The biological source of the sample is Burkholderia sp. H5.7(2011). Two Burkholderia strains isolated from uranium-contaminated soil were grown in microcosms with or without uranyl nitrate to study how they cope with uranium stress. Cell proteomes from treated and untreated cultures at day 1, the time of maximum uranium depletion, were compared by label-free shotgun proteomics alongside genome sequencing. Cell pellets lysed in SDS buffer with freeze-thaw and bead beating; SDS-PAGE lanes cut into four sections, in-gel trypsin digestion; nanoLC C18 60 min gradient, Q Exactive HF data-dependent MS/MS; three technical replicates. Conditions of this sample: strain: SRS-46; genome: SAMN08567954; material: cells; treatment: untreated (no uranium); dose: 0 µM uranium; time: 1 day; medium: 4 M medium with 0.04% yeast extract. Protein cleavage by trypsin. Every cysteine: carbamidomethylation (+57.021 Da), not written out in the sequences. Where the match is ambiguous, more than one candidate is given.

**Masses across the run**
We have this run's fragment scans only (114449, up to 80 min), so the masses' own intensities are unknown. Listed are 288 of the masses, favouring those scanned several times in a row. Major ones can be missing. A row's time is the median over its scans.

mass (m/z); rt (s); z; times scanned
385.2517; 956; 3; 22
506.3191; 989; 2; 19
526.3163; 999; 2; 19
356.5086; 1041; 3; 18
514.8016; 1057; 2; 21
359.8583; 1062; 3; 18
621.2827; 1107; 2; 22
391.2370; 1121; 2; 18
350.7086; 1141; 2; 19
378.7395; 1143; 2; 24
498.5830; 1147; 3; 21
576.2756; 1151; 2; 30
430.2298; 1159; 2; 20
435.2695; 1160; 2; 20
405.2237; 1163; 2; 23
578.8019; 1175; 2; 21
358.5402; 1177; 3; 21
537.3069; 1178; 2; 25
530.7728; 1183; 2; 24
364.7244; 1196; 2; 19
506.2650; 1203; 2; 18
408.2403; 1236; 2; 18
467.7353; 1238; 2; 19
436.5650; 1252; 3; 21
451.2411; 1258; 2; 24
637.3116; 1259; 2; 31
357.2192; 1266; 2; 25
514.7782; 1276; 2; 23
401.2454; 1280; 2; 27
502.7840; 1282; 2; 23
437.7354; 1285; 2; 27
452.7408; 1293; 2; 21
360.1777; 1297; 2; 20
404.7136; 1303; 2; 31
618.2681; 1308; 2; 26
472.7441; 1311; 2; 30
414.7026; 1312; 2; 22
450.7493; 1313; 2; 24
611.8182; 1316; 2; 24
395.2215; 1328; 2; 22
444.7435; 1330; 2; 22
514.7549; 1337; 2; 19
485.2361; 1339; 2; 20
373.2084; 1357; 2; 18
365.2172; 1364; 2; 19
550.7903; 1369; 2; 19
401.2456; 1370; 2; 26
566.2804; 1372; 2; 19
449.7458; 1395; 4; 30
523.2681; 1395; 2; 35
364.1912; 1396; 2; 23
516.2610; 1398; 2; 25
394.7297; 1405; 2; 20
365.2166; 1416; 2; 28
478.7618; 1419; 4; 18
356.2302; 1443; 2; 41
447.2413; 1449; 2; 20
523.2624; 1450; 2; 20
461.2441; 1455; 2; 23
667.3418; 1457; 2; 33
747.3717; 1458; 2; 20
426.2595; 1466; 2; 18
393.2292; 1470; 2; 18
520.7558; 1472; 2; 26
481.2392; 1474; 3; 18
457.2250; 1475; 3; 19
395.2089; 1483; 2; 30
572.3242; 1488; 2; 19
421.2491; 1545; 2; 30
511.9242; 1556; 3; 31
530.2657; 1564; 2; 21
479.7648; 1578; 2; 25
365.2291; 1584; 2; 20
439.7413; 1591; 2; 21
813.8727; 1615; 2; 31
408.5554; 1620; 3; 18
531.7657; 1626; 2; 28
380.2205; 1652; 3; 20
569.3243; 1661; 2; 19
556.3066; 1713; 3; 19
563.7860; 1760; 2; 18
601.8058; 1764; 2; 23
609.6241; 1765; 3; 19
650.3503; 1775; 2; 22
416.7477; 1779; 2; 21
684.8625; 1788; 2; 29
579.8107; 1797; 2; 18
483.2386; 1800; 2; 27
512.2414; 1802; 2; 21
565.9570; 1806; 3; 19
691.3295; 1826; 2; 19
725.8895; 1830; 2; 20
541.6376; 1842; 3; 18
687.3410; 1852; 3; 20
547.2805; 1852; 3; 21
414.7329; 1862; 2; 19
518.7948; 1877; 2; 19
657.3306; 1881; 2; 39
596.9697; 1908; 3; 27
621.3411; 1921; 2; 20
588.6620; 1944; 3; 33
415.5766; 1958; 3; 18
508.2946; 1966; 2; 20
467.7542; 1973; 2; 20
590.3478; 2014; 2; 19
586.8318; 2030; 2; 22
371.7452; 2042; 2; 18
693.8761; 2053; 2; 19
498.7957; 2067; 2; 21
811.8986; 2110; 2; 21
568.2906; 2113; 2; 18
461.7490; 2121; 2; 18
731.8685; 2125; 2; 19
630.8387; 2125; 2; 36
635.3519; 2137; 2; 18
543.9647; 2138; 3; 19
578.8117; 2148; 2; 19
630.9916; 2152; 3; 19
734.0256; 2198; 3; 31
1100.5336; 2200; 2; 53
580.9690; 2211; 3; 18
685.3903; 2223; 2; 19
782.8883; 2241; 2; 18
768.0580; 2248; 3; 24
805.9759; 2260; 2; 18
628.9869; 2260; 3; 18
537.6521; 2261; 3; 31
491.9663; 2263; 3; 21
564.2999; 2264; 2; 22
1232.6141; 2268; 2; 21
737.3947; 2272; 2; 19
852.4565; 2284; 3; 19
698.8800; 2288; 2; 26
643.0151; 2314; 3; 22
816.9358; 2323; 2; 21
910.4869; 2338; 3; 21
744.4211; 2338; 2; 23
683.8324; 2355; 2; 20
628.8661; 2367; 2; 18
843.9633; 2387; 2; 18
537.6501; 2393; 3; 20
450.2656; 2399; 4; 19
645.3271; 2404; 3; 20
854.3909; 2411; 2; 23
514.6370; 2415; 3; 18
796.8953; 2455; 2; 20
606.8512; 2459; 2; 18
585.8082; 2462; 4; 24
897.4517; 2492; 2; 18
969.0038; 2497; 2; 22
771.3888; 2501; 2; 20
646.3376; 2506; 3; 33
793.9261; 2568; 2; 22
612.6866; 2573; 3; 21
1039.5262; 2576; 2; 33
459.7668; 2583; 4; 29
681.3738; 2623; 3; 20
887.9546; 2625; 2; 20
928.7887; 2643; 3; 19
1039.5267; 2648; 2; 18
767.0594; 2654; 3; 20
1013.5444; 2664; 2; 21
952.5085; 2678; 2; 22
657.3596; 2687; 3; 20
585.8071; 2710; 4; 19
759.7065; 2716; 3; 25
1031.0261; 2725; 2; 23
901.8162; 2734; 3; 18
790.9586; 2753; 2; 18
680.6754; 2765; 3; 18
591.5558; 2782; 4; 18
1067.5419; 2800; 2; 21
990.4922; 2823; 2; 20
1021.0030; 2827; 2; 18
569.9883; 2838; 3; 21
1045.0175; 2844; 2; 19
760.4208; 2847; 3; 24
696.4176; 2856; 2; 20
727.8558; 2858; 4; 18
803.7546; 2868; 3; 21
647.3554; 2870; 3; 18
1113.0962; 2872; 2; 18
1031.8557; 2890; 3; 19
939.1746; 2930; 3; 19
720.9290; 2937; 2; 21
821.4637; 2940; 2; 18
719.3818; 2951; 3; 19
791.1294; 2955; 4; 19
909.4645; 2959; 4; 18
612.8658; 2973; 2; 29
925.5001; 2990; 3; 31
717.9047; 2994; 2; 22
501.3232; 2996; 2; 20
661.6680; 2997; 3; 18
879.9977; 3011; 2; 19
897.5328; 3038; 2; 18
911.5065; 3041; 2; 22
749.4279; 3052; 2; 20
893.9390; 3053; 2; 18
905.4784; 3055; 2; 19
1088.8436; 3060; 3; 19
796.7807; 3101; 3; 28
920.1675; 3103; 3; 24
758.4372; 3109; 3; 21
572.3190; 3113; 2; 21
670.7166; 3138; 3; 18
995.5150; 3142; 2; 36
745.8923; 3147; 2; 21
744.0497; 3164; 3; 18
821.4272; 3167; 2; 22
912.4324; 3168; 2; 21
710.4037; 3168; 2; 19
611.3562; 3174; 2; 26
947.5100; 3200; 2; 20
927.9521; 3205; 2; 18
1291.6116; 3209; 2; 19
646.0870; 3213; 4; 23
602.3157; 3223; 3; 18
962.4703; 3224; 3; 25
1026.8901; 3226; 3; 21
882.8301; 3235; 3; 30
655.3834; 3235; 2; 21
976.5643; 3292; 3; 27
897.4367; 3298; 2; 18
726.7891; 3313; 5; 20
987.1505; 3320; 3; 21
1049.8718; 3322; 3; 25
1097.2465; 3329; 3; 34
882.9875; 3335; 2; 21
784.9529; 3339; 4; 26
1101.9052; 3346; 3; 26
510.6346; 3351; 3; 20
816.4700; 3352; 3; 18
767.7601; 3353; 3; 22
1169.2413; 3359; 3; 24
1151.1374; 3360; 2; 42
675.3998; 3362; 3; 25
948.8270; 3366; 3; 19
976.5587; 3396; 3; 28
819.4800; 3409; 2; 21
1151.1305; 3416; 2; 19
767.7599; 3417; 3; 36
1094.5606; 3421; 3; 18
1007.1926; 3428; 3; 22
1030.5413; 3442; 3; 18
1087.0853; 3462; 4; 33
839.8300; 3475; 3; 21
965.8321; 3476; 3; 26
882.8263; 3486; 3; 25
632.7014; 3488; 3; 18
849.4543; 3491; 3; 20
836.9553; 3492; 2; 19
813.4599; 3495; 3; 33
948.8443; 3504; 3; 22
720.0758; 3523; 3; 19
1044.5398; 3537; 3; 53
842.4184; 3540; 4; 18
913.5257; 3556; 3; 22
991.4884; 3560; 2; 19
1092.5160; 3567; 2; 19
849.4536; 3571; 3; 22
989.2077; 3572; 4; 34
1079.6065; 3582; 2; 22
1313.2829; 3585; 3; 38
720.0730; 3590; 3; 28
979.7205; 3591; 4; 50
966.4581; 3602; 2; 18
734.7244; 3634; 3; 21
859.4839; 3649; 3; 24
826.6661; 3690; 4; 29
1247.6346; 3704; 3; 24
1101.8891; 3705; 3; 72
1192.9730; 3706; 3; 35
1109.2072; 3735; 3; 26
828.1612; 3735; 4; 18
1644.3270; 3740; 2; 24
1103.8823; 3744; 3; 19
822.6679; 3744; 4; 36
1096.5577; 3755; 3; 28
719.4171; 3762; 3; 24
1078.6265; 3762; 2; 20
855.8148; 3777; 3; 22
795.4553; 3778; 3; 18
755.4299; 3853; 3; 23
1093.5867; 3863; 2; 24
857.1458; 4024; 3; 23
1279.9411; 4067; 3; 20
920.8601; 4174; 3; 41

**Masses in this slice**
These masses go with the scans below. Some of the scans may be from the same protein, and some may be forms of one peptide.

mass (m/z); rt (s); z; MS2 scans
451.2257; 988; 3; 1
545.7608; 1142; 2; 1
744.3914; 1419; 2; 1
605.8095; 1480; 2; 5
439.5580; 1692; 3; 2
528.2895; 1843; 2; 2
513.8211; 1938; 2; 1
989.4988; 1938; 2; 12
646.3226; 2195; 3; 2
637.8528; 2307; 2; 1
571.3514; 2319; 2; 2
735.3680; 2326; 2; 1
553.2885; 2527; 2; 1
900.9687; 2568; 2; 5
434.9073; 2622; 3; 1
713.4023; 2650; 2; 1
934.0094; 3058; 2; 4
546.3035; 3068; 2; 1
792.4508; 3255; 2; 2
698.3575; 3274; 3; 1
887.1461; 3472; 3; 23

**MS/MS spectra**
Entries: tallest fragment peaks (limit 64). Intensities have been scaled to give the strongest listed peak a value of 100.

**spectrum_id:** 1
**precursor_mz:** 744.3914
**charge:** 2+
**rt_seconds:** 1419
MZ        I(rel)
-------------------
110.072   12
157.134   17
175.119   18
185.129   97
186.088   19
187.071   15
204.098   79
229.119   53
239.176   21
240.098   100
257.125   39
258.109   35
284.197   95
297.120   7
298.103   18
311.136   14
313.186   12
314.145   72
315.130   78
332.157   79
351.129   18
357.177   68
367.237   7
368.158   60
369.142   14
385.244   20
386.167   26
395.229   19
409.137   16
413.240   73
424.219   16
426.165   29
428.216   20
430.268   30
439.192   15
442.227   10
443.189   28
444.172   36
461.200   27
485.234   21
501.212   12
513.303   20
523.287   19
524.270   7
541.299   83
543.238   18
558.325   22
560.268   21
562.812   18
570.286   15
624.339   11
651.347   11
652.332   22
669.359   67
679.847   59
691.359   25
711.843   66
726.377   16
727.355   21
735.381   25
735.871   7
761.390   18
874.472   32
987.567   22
Rank 1: no peptide assigned

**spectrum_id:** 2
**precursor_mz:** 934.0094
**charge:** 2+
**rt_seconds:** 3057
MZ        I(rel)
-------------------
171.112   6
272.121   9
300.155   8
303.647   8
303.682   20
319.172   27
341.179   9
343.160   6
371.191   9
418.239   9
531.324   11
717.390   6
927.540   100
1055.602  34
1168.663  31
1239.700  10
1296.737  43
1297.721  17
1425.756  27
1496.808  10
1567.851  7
Rank 1: VAEAAEGALQPLWLVGSR
Confidence in the match: almost certain, 99%
Close rivals: n/a
Assigned peaks:
m/z 319.172: y3 +GSR
m/z 418.239: y4 +V
m/z 531.324: y5 +L
m/z 717.390: y6 +W
m/z 927.540: y8 +PL
m/z 1055.602: y9 +Q
m/z 1168.663: y10 +L
m/z 1239.700: y11 +A
m/z 1296.737: y12 +G
m/z 1496.808: y14 +AE
m/z 1567.851: y15 +A
m/z 171.112: b2 +VA
m/z 300.155: b3 +E
m/z 371.191: b4 +A
m/z 272.121: int(AEA)
m/z 343.160: int(AEAA)

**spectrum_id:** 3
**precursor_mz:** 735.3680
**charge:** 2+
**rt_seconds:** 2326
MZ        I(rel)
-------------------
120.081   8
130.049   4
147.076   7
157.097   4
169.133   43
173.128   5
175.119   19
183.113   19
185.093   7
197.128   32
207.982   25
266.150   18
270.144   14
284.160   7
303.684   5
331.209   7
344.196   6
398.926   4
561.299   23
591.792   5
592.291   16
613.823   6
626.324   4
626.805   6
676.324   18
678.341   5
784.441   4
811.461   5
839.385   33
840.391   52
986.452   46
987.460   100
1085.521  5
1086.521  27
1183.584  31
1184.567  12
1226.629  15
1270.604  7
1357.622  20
Rank 1: ISSPVFYDTEGVR
Confidence in the match: almost certain, 99%
Close rivals: n/a
Assigned peaks:
m/z 175.119: y1 +R
m/z 331.209: y3 +GV
m/z 561.299: y5 +TE
m/z 676.324: y6 +D
m/z 839.385: y7 +Y
m/z 986.452: y8 +F
m/z 1085.521: y9 +V
m/z 591.792: y10(2+) +P
m/z 183.113: b2-18
m/z 270.144: b3-18
m/z 173.128: a2
m/z 266.150: int(SPV-18)
m/z 284.160: int(SPV)
m/z 344.196: int(PVF)
m/z 120.081: imm(F)

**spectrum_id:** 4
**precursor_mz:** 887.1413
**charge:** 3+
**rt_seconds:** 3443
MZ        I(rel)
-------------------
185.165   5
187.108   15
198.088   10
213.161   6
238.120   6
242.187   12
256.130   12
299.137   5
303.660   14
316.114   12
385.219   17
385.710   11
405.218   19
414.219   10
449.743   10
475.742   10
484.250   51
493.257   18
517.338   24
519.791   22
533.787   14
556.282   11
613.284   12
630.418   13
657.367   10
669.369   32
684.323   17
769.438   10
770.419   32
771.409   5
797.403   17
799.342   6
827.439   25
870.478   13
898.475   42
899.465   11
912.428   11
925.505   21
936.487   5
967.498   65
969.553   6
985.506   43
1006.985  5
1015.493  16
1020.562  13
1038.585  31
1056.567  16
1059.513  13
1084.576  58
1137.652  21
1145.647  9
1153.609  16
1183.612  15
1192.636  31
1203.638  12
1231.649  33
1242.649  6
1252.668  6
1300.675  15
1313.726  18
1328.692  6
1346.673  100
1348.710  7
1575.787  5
Rank 1: unidentified

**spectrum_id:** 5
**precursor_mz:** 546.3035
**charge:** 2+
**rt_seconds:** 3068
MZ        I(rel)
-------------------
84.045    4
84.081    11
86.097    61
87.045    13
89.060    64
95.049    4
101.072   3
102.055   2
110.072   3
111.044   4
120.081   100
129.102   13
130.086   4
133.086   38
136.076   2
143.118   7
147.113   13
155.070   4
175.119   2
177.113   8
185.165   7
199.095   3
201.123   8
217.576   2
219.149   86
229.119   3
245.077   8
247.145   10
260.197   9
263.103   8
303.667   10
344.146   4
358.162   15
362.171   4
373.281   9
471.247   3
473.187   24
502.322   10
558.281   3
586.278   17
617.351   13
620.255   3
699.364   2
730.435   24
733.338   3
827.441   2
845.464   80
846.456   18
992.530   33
Rank 1: VFDLDELLK
Confidence in the match: almost certain, 99%
Close rivals: n/a
Assigned peaks:
m/z 147.113: y1 +K
m/z 260.197: y2 +L
m/z 373.281: y3 +L
m/z 502.322: y4 +E
m/z 617.351: y5 +D
m/z 730.435: y6 +L
m/z 845.464: y7 +D
m/z 992.530: y8 +F
m/z 247.145: b2 +VF
m/z 362.171: b3 +D
m/z 129.102: y1-18
m/z 130.086: y1-17
m/z 219.149: a2
m/z 201.123: int(DL-28)
m/z 229.119: int(DL)
m/z 245.077: int(DE)
m/z 263.103: int(FD)
m/z 344.146: int(DLD)
m/z 358.162: int(LDE)
m/z 471.247: int(LDEL)
m/z 473.187: int(DLDE)
m/z 84.045: imm(E-18)
m/z 84.081: imm(K-17)
m/z 86.097: imm(L/I)
m/z 102.055: imm(E)
m/z 120.081: imm(F)

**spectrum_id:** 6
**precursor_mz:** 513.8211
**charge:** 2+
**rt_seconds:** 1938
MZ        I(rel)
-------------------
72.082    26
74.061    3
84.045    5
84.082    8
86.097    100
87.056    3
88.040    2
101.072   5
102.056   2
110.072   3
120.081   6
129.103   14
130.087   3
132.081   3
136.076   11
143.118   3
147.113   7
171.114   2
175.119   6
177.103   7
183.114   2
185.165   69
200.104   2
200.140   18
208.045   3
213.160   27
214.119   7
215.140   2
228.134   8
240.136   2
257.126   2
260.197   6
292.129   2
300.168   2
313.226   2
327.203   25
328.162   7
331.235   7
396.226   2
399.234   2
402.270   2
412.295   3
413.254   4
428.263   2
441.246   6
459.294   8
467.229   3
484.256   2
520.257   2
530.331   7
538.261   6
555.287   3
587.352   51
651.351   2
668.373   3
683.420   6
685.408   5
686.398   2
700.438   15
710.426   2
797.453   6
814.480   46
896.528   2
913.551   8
Rank 1: IVNIGAGAALK
Confidence in the match: almost certain, 99%
Close rivals: n/a
Assigned peaks:
m/z 147.113: y1 +K
m/z 260.197: y2 +L
m/z 331.235: y3 +A
m/z 402.270: y4 +A
m/z 459.294: y5 +G
m/z 530.331: y6 +A
m/z 587.352: y7 +G
m/z 700.438: y8 +I
m/z 814.480: y9 +N
m/z 913.551: y10 +V
m/z 213.160: b2 +IV
m/z 327.203: b3 +N
m/z 129.103: y1-18
m/z 130.087: y1-17
m/z 313.226: y3-18
m/z 797.453: y9-17
m/z 399.234: y9-17(2+)
m/z 896.528: y10-17
m/z 185.165: a2
m/z 143.118: int(IG-28)
m/z 171.114: int(IG)
m/z 200.104: int(AGA)
m/z 200.140: int(NI-28)
m/z 214.119: int(VN)
m/z 228.134: int(NI)
m/z 257.126: int(GAGA)
m/z 72.082: imm(V)
m/z 84.082: imm(K-17)
m/z 86.097: imm(L/I)
m/z 87.056: imm(N)

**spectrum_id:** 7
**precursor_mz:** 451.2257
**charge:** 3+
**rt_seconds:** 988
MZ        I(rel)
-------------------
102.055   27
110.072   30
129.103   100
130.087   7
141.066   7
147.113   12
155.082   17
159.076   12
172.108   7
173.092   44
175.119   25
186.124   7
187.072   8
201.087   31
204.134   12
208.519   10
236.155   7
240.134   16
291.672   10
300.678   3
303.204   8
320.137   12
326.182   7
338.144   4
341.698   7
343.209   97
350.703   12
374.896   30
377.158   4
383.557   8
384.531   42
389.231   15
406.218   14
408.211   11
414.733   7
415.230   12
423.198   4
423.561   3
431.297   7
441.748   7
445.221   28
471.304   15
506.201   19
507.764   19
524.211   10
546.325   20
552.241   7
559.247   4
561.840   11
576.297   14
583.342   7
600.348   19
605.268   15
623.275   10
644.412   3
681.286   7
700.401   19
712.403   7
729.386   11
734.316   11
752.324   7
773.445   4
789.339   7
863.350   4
Rank 1: EAHGEVEEKPAR
Confidence in the match: almost certain, 99%
Close rivals: n/a
Assigned peaks:
m/z 175.119: y1 +R
m/z 343.209: y3 +PA
m/z 172.108: y3(2+)
m/z 471.304: y4 +K
m/z 236.155: y4(2+)
m/z 600.348: y5 +E
m/z 300.678: y5(2+)
m/z 729.386: y6 +E
m/z 414.733: y7(2+) +V
m/z 507.764: y9(2+) +GE
m/z 576.297: y10(2+) +H
m/z 384.531: y10(3+)
m/z 408.211: y11(3+) +A
m/z 201.087: b2 +EA
m/z 338.144: b3 +H
m/z 524.211: b5 +GE
m/z 623.275: b6 +V
m/z 752.324: b7 +E
m/z 326.182: y3-17
m/z 291.672: y5-18(2+)
m/z 406.218: y7-17(2+)
m/z 320.137: b3-18
m/z 377.158: b4-18
m/z 506.201: b5-18
m/z 605.268: b6-18
m/z 734.316: b7-18
m/z 863.350: b8-18
m/z 102.055: a1
m/z 173.092: a2
m/z 445.221: p-18(3+)
m/z 159.076: int(GE-28)
m/z 187.072: int(GE)
m/z 423.198: int(HGEV)
m/z 110.072: imm(H)

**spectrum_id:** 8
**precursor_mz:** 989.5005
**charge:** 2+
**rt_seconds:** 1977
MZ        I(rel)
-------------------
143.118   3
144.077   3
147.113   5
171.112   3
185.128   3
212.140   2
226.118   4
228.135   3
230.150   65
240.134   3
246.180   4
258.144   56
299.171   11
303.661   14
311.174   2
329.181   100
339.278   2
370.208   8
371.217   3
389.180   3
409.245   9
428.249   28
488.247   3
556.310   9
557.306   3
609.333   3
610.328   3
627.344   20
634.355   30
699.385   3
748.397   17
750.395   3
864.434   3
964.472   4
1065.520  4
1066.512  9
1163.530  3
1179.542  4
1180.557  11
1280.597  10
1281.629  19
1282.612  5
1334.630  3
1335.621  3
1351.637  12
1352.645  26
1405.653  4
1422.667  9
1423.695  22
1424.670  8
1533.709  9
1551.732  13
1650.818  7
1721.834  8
Rank 1: unidentified

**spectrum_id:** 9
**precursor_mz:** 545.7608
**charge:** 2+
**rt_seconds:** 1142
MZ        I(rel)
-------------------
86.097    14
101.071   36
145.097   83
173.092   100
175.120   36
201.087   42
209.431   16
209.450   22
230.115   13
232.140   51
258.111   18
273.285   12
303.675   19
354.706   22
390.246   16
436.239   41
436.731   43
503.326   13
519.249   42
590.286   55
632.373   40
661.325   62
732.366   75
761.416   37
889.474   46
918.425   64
Rank 1: TAGEAAATADGR
Confidence in the match: almost certain, 99%
Close rivals: n/a
Assigned peaks:
m/z 175.120: y1 +R
m/z 232.140: y2 +G
m/z 519.249: y5 +TAD
m/z 590.286: y6 +A
m/z 661.325: y7 +A
m/z 732.366: y8 +A
m/z 918.425: y10 +GE
m/z 173.092: b2 +TA
m/z 230.115: b3 +G
m/z 145.097: a2
Further peaks fit a co-eluting peptide: AEQEEISKR (2+, m/z 545.28): b2 201.087, y3 390.246, y4 503.326, y5 632.373, y6 761.416, y7 889.474

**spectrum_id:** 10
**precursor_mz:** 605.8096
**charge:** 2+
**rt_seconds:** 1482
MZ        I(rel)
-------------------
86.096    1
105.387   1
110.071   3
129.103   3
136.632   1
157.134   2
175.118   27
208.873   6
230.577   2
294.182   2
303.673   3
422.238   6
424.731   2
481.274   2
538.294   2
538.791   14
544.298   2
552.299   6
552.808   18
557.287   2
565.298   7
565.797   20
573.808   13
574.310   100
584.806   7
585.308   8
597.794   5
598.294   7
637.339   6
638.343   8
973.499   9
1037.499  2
Rank 1: unknown

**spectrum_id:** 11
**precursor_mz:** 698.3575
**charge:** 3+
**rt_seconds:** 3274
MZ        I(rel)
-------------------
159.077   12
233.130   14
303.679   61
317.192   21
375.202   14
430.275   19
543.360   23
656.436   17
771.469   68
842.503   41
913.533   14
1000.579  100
Rank 1: QFVDFQNDVSAADILLAAR
Confidence in the match: almost certain, 99%
Close rivals: n/a
Assigned peaks:
m/z 317.192: y3 +AAR
m/z 430.275: y4 +L
m/z 543.360: y5 +L
m/z 656.436: y6 +I
m/z 771.469: y7 +D
m/z 842.503: y8 +A
m/z 913.533: y9 +A
m/z 1000.579: y10 +S
m/z 375.202: b3 +QFV
m/z 159.077: int(SA)

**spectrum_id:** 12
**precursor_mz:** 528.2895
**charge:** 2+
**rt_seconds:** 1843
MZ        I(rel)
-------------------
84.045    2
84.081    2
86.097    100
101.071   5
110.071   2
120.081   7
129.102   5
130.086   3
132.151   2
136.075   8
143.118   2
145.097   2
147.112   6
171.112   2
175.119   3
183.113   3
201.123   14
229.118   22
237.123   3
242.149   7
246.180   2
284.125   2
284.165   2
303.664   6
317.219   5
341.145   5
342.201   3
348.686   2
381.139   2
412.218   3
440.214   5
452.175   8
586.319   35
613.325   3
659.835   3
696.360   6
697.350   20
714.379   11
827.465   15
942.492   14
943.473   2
Rank 1: IDIQGPDAVK
Confidence in the match: almost certain, 99%
Close rivals: n/a
Assigned peaks:
m/z 147.112: y1 +K
m/z 246.180: y2 +V
m/z 317.219: y3 +A
m/z 586.319: y6 +GPD
m/z 714.379: y7 +Q
m/z 827.465: y8 +I
m/z 942.492: y9 +D
m/z 229.118: b2 +ID
m/z 342.201: b3 +I
m/z 129.102: y1-18
m/z 130.086: y1-17
m/z 696.360: y7-18
m/z 697.350: y7-17
m/z 348.686: y7-18(2+)
m/z 201.123: a2
m/z 143.118: int(AV-28)
m/z 171.112: int(AV)
m/z 242.149: int(IQ)
m/z 284.125: int(PDA)
m/z 341.145: int(GPDA)
m/z 84.045: imm(Q-17)
m/z 84.081: imm(K-17)
m/z 86.097: imm(L/I)
m/z 101.071: imm(Q)

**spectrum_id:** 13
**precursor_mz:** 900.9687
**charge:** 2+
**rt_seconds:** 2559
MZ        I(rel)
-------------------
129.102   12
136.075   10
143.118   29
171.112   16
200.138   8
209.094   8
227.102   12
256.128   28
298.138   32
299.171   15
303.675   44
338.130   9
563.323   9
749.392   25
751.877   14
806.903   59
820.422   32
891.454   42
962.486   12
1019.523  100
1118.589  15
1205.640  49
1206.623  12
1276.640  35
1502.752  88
Rank 1: AVQPEASVGAAAGEFGLAR
Confidence in the match: almost certain, 99%
Close rivals: n/a
Assigned peaks:
m/z 563.323: y5
m/z 749.392: y7 +GE
m/z 820.422: y8 +A
m/z 891.454: y9 +A
m/z 962.486: y10 +A
m/z 1019.523: y11 +G
m/z 1118.589: y12 +V
m/z 1205.640: y13 +S
m/z 1276.640: y14 +A
m/z 1502.752: y16 +PE
m/z 751.877: y16(2+)
m/z 171.112: b2 +AV
m/z 299.171: b3 +Q
m/z 806.903: y17-18(2+)
m/z 143.118: a2
m/z 227.102: int(PE)
m/z 298.138: int(PEA)

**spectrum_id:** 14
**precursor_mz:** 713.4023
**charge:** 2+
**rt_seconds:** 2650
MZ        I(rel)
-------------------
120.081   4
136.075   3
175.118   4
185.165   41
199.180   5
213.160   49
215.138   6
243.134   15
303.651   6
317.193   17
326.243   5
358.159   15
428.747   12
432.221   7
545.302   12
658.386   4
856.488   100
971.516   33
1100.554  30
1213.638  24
Rank 1: VLLEDPTLIDAAR
Confidence in the match: almost certain, 99%
Close rivals: n/a
Assigned peaks:
m/z 175.118: y1 +R
m/z 317.193: y3 +AA
m/z 432.221: y4 +D
m/z 545.302: y5 +I
m/z 658.386: y6 +L
m/z 856.488: y8 +PT
m/z 428.747: y8(2+)
m/z 971.516: y9 +D
m/z 1100.554: y10 +E
m/z 1213.638: y11 +L
m/z 213.160: b2 +VL
m/z 326.243: b3 +L
m/z 185.165: a2
m/z 215.138: int(TL)
m/z 243.134: int(LE)
m/z 358.159: int(LED)

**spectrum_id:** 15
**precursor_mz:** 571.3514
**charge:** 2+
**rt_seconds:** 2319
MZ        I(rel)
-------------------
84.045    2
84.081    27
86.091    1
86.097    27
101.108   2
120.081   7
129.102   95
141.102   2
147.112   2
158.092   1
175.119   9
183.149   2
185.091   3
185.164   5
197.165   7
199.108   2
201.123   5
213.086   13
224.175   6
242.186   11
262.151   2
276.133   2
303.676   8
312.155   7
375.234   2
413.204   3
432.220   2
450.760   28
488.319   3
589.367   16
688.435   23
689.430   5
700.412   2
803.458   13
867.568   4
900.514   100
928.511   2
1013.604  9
Rank 1: KLPDVTILSR
Confidence in the match: almost certain, 99%
Close rivals: n/a
Assigned peaks:
m/z 175.119: y1 +R
m/z 262.151: y2 +S
m/z 375.234: y3 +L
m/z 488.319: y4 +I
m/z 589.367: y5 +T
m/z 688.435: y6 +V
m/z 803.458: y7 +D
m/z 900.514: y8 +P
m/z 450.760: y8(2+)
m/z 1013.604: y9 +L
m/z 242.186: b2 +KL
m/z 158.092: y1-17
m/z 224.175: b2-18
m/z 101.108: a1
m/z 185.091: int(PD-28)
m/z 201.123: int(VT)
m/z 213.086: int(PD)
m/z 312.155: int(PDV)
m/z 413.204: int(PDVT)
m/z 84.081: imm(K-17)
m/z 86.097: imm(L/I)

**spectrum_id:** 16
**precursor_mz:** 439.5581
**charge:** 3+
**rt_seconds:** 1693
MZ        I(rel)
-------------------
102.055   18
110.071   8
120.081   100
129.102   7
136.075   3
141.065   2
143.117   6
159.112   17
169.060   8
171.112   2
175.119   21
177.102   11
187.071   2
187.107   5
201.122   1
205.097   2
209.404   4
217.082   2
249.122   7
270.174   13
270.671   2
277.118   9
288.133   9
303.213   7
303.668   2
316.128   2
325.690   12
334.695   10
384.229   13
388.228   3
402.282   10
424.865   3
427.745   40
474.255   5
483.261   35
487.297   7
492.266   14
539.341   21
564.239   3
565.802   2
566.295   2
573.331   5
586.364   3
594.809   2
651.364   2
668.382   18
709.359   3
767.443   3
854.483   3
Rank 1: EGFESVEHVKR
Confidence in the match: almost certain, 99%
Close rivals: n/a
Assigned peaks:
m/z 175.119: y1 +R
m/z 303.213: y2 +K
m/z 402.282: y3 +V
m/z 539.341: y4 +H
m/z 270.174: y4(2+)
m/z 668.382: y5 +E
m/z 334.695: y5(2+)
m/z 767.443: y6 +V
m/z 384.229: y6(2+)
m/z 854.483: y7 +S
m/z 427.745: y7(2+)
m/z 492.266: y8(2+) +E
m/z 565.802: y9(2+) +F
m/z 187.071: b2 +EG
m/z 325.690: y5-18(2+)
m/z 483.261: y8-18(2+)
m/z 169.060: b2-18
m/z 316.128: b3-18
m/z 102.055: a1
m/z 159.112: int(SV-28)
m/z 177.102: int(GF-28)
m/z 187.107: int(SV)
m/z 205.097: int(GF)
m/z 217.082: int(ES)
m/z 249.122: int(FE-28)
m/z 277.118: int(FE)
m/z 110.071: imm(H)
m/z 120.081: imm(F)

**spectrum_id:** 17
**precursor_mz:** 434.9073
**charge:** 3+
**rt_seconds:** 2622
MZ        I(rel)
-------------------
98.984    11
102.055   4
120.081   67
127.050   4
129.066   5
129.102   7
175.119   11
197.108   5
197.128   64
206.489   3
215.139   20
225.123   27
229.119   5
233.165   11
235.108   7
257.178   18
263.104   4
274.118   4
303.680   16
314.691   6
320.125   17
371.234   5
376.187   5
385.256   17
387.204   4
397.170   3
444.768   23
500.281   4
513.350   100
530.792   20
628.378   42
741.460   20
Rank 1: ELGDFLDPIRK
Confidence in the match: almost certain, 99%
Close rivals: n/a
Assigned peaks:
m/z 513.350: y4
m/z 257.178: y4(2+)
m/z 628.378: y5 +D
m/z 314.691: y5(2+)
m/z 741.460: y6 +L
m/z 371.234: y6(2+)
m/z 444.768: y7(2+) +F
m/z 530.792: y9(2+) +GD
m/z 129.102: y1-18
m/z 225.123: b2-18
m/z 397.170: b4-18
m/z 102.055: a1
m/z 215.139: a2
m/z 229.119: int(LD)
m/z 235.108: int(DF-28)
m/z 263.104: int(DF)
m/z 320.125: int(GDF)
m/z 376.187: int(DFL)
m/z 120.081: imm(F)

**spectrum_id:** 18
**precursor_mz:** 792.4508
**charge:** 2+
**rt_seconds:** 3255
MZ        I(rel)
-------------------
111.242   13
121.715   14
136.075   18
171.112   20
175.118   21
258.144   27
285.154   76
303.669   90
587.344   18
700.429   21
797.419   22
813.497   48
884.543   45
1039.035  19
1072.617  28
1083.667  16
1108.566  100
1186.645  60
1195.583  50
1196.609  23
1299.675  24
Rank 1: LGNINGMAILAQALGK
Confidence in the match: highly likely, 90%
Close rivals: n/a
Assigned peaks:
m/z 587.344: y6
m/z 700.429: y7 +L
m/z 813.497: y8 +I
m/z 884.543: y9 +A
m/z 1072.617: y11 +GM
m/z 1186.645: y12 +N
m/z 171.112: b2 +LG
m/z 285.154: b3 +N

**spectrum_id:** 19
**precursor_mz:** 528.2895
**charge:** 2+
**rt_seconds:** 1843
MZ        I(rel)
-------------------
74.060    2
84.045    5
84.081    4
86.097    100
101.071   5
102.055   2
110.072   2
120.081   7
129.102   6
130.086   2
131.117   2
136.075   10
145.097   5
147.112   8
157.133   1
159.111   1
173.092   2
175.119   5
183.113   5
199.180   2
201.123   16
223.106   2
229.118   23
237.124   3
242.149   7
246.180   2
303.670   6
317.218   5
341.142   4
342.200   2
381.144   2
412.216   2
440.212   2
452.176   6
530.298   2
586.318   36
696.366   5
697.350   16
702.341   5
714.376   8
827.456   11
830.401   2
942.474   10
The same precursor as scan 12 and at about the same time. Recurring here: scan 12's b2, b3, y1, y2, y3, y6, y7 and y8.
Rank 1: IDIQGPDAVK
Confidence in the match: almost certain, 99%
Close rivals: n/a
Assigned peaks:
m/z 147.112: y1 +K
m/z 246.180: y2 +V
m/z 317.218: y3 +A
m/z 586.318: y6 +GPD
m/z 714.376: y7 +Q
m/z 827.456: y8 +I
m/z 229.118: b2 +ID
m/z 342.200: b3 +I
m/z 129.102: y1-18
m/z 130.086: y1-17
m/z 696.366: y7-18
m/z 697.350: y7-17
m/z 201.123: a2
m/z 242.149: int(IQ)
m/z 341.142: int(GPDA)
m/z 84.045: imm(Q-17)
m/z 84.081: imm(K-17)
m/z 86.097: imm(L/I)
m/z 101.071: imm(Q)

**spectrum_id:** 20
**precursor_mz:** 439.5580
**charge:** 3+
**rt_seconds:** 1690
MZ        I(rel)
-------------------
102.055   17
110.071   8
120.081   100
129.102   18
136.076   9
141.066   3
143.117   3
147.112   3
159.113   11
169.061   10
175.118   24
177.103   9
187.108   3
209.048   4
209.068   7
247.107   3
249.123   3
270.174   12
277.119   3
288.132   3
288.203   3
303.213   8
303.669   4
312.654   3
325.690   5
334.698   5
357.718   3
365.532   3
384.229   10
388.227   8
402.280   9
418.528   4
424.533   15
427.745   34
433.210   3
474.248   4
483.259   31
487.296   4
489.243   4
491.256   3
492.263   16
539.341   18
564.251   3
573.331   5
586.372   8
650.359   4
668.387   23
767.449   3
The same precursor as scan 16 and at about the same time. Recurring here: scan 16's y4, y4(2+), y5, y5(2+), y6, y6(2+), y7(2+) and y8(2+).
Rank 1: EGFESVEHVKR
Confidence in the match: almost certain, 99%
Close rivals: n/a
Assigned peaks:
m/z 175.118: y1 +R
m/z 303.213: y2 +K
m/z 402.280: y3 +V
m/z 539.341: y4 +H
m/z 270.174: y4(2+)
m/z 668.387: y5 +E
m/z 334.698: y5(2+)
m/z 767.449: y6 +V
m/z 384.229: y6(2+)
m/z 427.745: y7(2+) +S
m/z 492.263: y8(2+) +E
m/z 325.690: y5-18(2+)
m/z 483.259: y8-18(2+)
m/z 169.061: b2-18
m/z 102.055: a1
m/z 159.113: int(SV-28)
m/z 187.108: int(SV)
m/z 249.123: int(FE-28)
m/z 277.119: int(FE)
m/z 110.071: imm(H)
m/z 120.081: imm(F)

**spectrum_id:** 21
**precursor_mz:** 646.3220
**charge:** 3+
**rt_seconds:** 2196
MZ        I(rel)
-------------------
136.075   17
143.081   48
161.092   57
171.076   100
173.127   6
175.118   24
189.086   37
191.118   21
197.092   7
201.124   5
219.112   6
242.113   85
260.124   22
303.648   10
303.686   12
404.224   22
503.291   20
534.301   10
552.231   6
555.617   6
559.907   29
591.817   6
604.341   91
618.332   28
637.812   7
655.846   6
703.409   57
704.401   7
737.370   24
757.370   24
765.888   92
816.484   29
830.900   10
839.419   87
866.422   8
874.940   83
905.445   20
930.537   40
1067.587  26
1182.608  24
Rank 1: STAFGYQDHNLVTVTQR
Confidence in the match: almost certain, 99%
Close rivals: n/a
Assigned peaks:
m/z 175.118: y1 +R
m/z 404.224: y3 +TQ
m/z 503.291: y4 +V
m/z 604.341: y5 +T
m/z 703.409: y6 +V
m/z 816.484: y7 +L
m/z 930.537: y8 +N
m/z 1067.587: y9 +H
m/z 534.301: y9(2+)
m/z 1182.608: y10 +D
m/z 591.817: y10(2+)
m/z 655.846: y11(2+) +Q
m/z 737.370: y12(2+) +Y
m/z 765.888: y13(2+) +G
m/z 839.419: y14(2+) +F
m/z 874.940: y15(2+) +A
m/z 189.086: b2 +ST
m/z 260.124: b3 +A
m/z 757.370: y13-17(2+)
m/z 830.900: y14-17(2+)
m/z 866.422: y15-17(2+)
m/z 171.076: b2-18
m/z 242.113: b3-18
m/z 552.231: b10-18(2+)
m/z 161.092: a2
m/z 173.127: int(VT-28)
m/z 191.118: int(AF-28)
m/z 201.124: int(VT)
m/z 219.112: int(AF)
m/z 136.075: imm(Y)

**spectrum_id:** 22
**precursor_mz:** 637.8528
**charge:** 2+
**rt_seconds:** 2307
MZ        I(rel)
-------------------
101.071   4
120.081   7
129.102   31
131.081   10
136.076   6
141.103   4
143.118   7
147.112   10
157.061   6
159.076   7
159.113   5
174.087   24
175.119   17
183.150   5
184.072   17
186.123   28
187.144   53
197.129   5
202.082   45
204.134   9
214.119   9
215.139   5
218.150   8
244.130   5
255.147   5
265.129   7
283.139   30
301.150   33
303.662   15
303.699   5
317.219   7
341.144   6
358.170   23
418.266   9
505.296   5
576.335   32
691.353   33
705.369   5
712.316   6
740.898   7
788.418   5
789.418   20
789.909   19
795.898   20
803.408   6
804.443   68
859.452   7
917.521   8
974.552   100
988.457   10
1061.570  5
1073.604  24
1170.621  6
Rank 1: NSVGILDASTLGK
Confidence in the match: almost certain, 99%
Close rivals: n/a
Assigned peaks:
m/z 147.112: y1 +K
m/z 204.134: y2 +G
m/z 317.219: y3 +L
m/z 418.266: y4 +T
m/z 505.296: y5 +S
m/z 576.335: y6 +A
m/z 691.353: y7 +D
m/z 804.443: y8 +L
m/z 917.521: y9 +I
m/z 974.552: y10 +G
m/z 1073.604: y11 +V
m/z 202.082: b2 +NS
m/z 301.150: b3 +V
m/z 358.170: b4 +G
m/z 129.102: y1-18
m/z 186.123: y2-18
m/z 184.072: b2-18
m/z 283.139: b3-18
m/z 341.144: b4-17
m/z 174.087: a2
m/z 131.081: int(AS-28)
m/z 159.076: int(AS)
m/z 187.144: int(TL-28)
m/z 197.129: int(TL-18)
m/z 215.139: int(TL)
m/z 244.130: int(SVG)

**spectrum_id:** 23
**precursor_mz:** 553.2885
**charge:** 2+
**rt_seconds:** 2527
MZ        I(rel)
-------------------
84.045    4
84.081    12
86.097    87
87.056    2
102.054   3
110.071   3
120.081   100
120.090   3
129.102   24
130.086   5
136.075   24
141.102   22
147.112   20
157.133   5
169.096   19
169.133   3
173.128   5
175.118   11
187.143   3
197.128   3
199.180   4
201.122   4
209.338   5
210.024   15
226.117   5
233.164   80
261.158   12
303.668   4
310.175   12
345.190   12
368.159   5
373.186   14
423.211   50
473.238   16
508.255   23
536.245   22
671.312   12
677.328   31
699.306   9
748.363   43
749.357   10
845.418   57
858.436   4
Rank 1: FLPAGFYYK
Confidence in the match: almost certain, 99%
Close rivals: n/a
Assigned peaks:
m/z 147.112: y1 +K
m/z 310.175: y2 +Y
m/z 473.238: y3 +Y
m/z 677.328: y5 +GF
m/z 748.363: y6 +A
m/z 845.418: y7 +P
m/z 423.211: y7(2+)
m/z 261.158: b2 +FL
m/z 129.102: y1-18
m/z 130.086: y1-17
m/z 233.164: a2
m/z 141.102: int(PA-28)
m/z 169.096: int(PA)
m/z 226.117: int(PAG)
m/z 368.159: int(GFY)
m/z 373.186: int(PAGF)
m/z 536.245: int(PAGFY)
m/z 699.306: int(PAGFYY)
m/z 84.081: imm(K-17)
m/z 86.097: imm(L/I)
m/z 120.081: imm(F)
m/z 136.075: imm(Y)

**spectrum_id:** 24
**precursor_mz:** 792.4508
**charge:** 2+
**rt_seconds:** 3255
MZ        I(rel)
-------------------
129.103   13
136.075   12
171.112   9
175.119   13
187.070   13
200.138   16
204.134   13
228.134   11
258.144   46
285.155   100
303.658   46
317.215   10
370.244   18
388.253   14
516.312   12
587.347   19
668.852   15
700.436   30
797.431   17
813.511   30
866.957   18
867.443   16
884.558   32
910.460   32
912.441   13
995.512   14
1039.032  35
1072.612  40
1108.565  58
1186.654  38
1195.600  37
The same precursor as scan 18 and at about the same time. Shared peaks include that scan's b2, b3, y6, y7, y8, y9, y11 and y12.
Rank 1: LGNINGMAILAQALGK
Confidence in the match: almost certain, 99%
Close rivals: n/a
Assigned peaks:
m/z 204.134: y2 +GK
m/z 317.215: y3 +L
m/z 388.253: y4 +A
m/z 516.312: y5 +Q
m/z 587.347: y6 +A
m/z 700.436: y7 +L
m/z 813.511: y8 +I
m/z 884.558: y9 +A
m/z 1072.612: y11 +GM
m/z 1186.654: y12 +N
m/z 171.112: b2 +LG
m/z 285.155: b3 +N
m/z 129.103: y1-18
m/z 370.244: y4-18
m/z 867.443: b9-17
m/z 200.138: int(NI-28)
m/z 228.134: int(NI)

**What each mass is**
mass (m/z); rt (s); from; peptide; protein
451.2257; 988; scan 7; EAHGEVEEKPAR; phosphoenolpyruvate--protein phosphotransferase (A0A1B4LFG6)
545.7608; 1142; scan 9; TAGEAAATADGR; phosphoenolpyruvate--protein phosphotransferase (A0A1B4LFG6)
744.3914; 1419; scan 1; no label; -
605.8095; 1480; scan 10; no label; -
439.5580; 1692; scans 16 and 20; EGFESVEHVKR; Sarcosine oxidase subunit alpha family protein (A0AB74D693)
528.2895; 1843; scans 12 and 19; IDIQGPDAVK; Sarcosine oxidase subunit alpha family protein (A0AB74D693)
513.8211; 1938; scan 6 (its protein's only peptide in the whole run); IVNIGAGAALK; Short-chain dehydrogenase (A0AB73G483) (rests on one peptide)
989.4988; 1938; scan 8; no label; -
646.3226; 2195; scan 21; STAFGYQDHNLVTVTQR; Sarcosine oxidase subunit alpha family protein (A0AB74D693)
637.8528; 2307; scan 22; NSVGILDASTLGK; Sarcosine oxidase subunit alpha family protein (A0AB74D693)
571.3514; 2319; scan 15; KLPDVTILSR; Sarcosine oxidase subunit alpha family protein (A0AB74D693)
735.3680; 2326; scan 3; ISSPVFYDTEGVR; Sarcosine oxidase subunit alpha family protein (A0AB74D693)
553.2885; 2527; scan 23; FLPAGFYYK; a variant or close relative of Sarcosine oxidase subunit alpha family protein (A0AB74D693)
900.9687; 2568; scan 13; AVQPEASVGAAAGEFGLAR; Sarcosine oxidase subunit alpha family protein (A0AB74D693)
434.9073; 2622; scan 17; ELGDFLDPIRK; a variant or close relative of Sarcosine oxidase subunit alpha family protein (A0AB74D693)
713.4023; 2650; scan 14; VLLEDPTLIDAAR; phosphoenolpyruvate--protein phosphotransferase (A0A1B4LFG6)
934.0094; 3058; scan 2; VAEAAEGALQPLWLVGSR; Sarcosine oxidase subunit alpha family protein (A0AB74D693)
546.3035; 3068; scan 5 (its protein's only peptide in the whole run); VFDLDELLK; msrP (rests on one peptide)
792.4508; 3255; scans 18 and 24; LGNINGMAILAQALGK; Sarcosine oxidase subunit alpha family protein (A0AB74D693)
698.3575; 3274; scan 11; QFVDFQNDVSAADILLAAR; a variant or close relative of Sarcosine oxidase subunit alpha family protein (A0AB74D693)
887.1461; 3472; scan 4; no label; -

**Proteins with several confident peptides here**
- Scans 2, 3, 11, 12, 13, 15, 16, 17, 18, 19, 20, 21, 22, 23 and 24: 12 peptides of Sarcosine oxidase subunit alpha family protein (DF015_16460, A0AB74D693, Burkholderia ubonensis) or of its close relatives.
- Scans 7, 9 and 14: 3 peptides of phosphoenolpyruvate--protein phosphotransferase (WJ35_12950, A0A1B4LFG6, Burkholderia ubonensis). These scans cover residues 271-282, 383-395 and 559-570 of its 870 residues.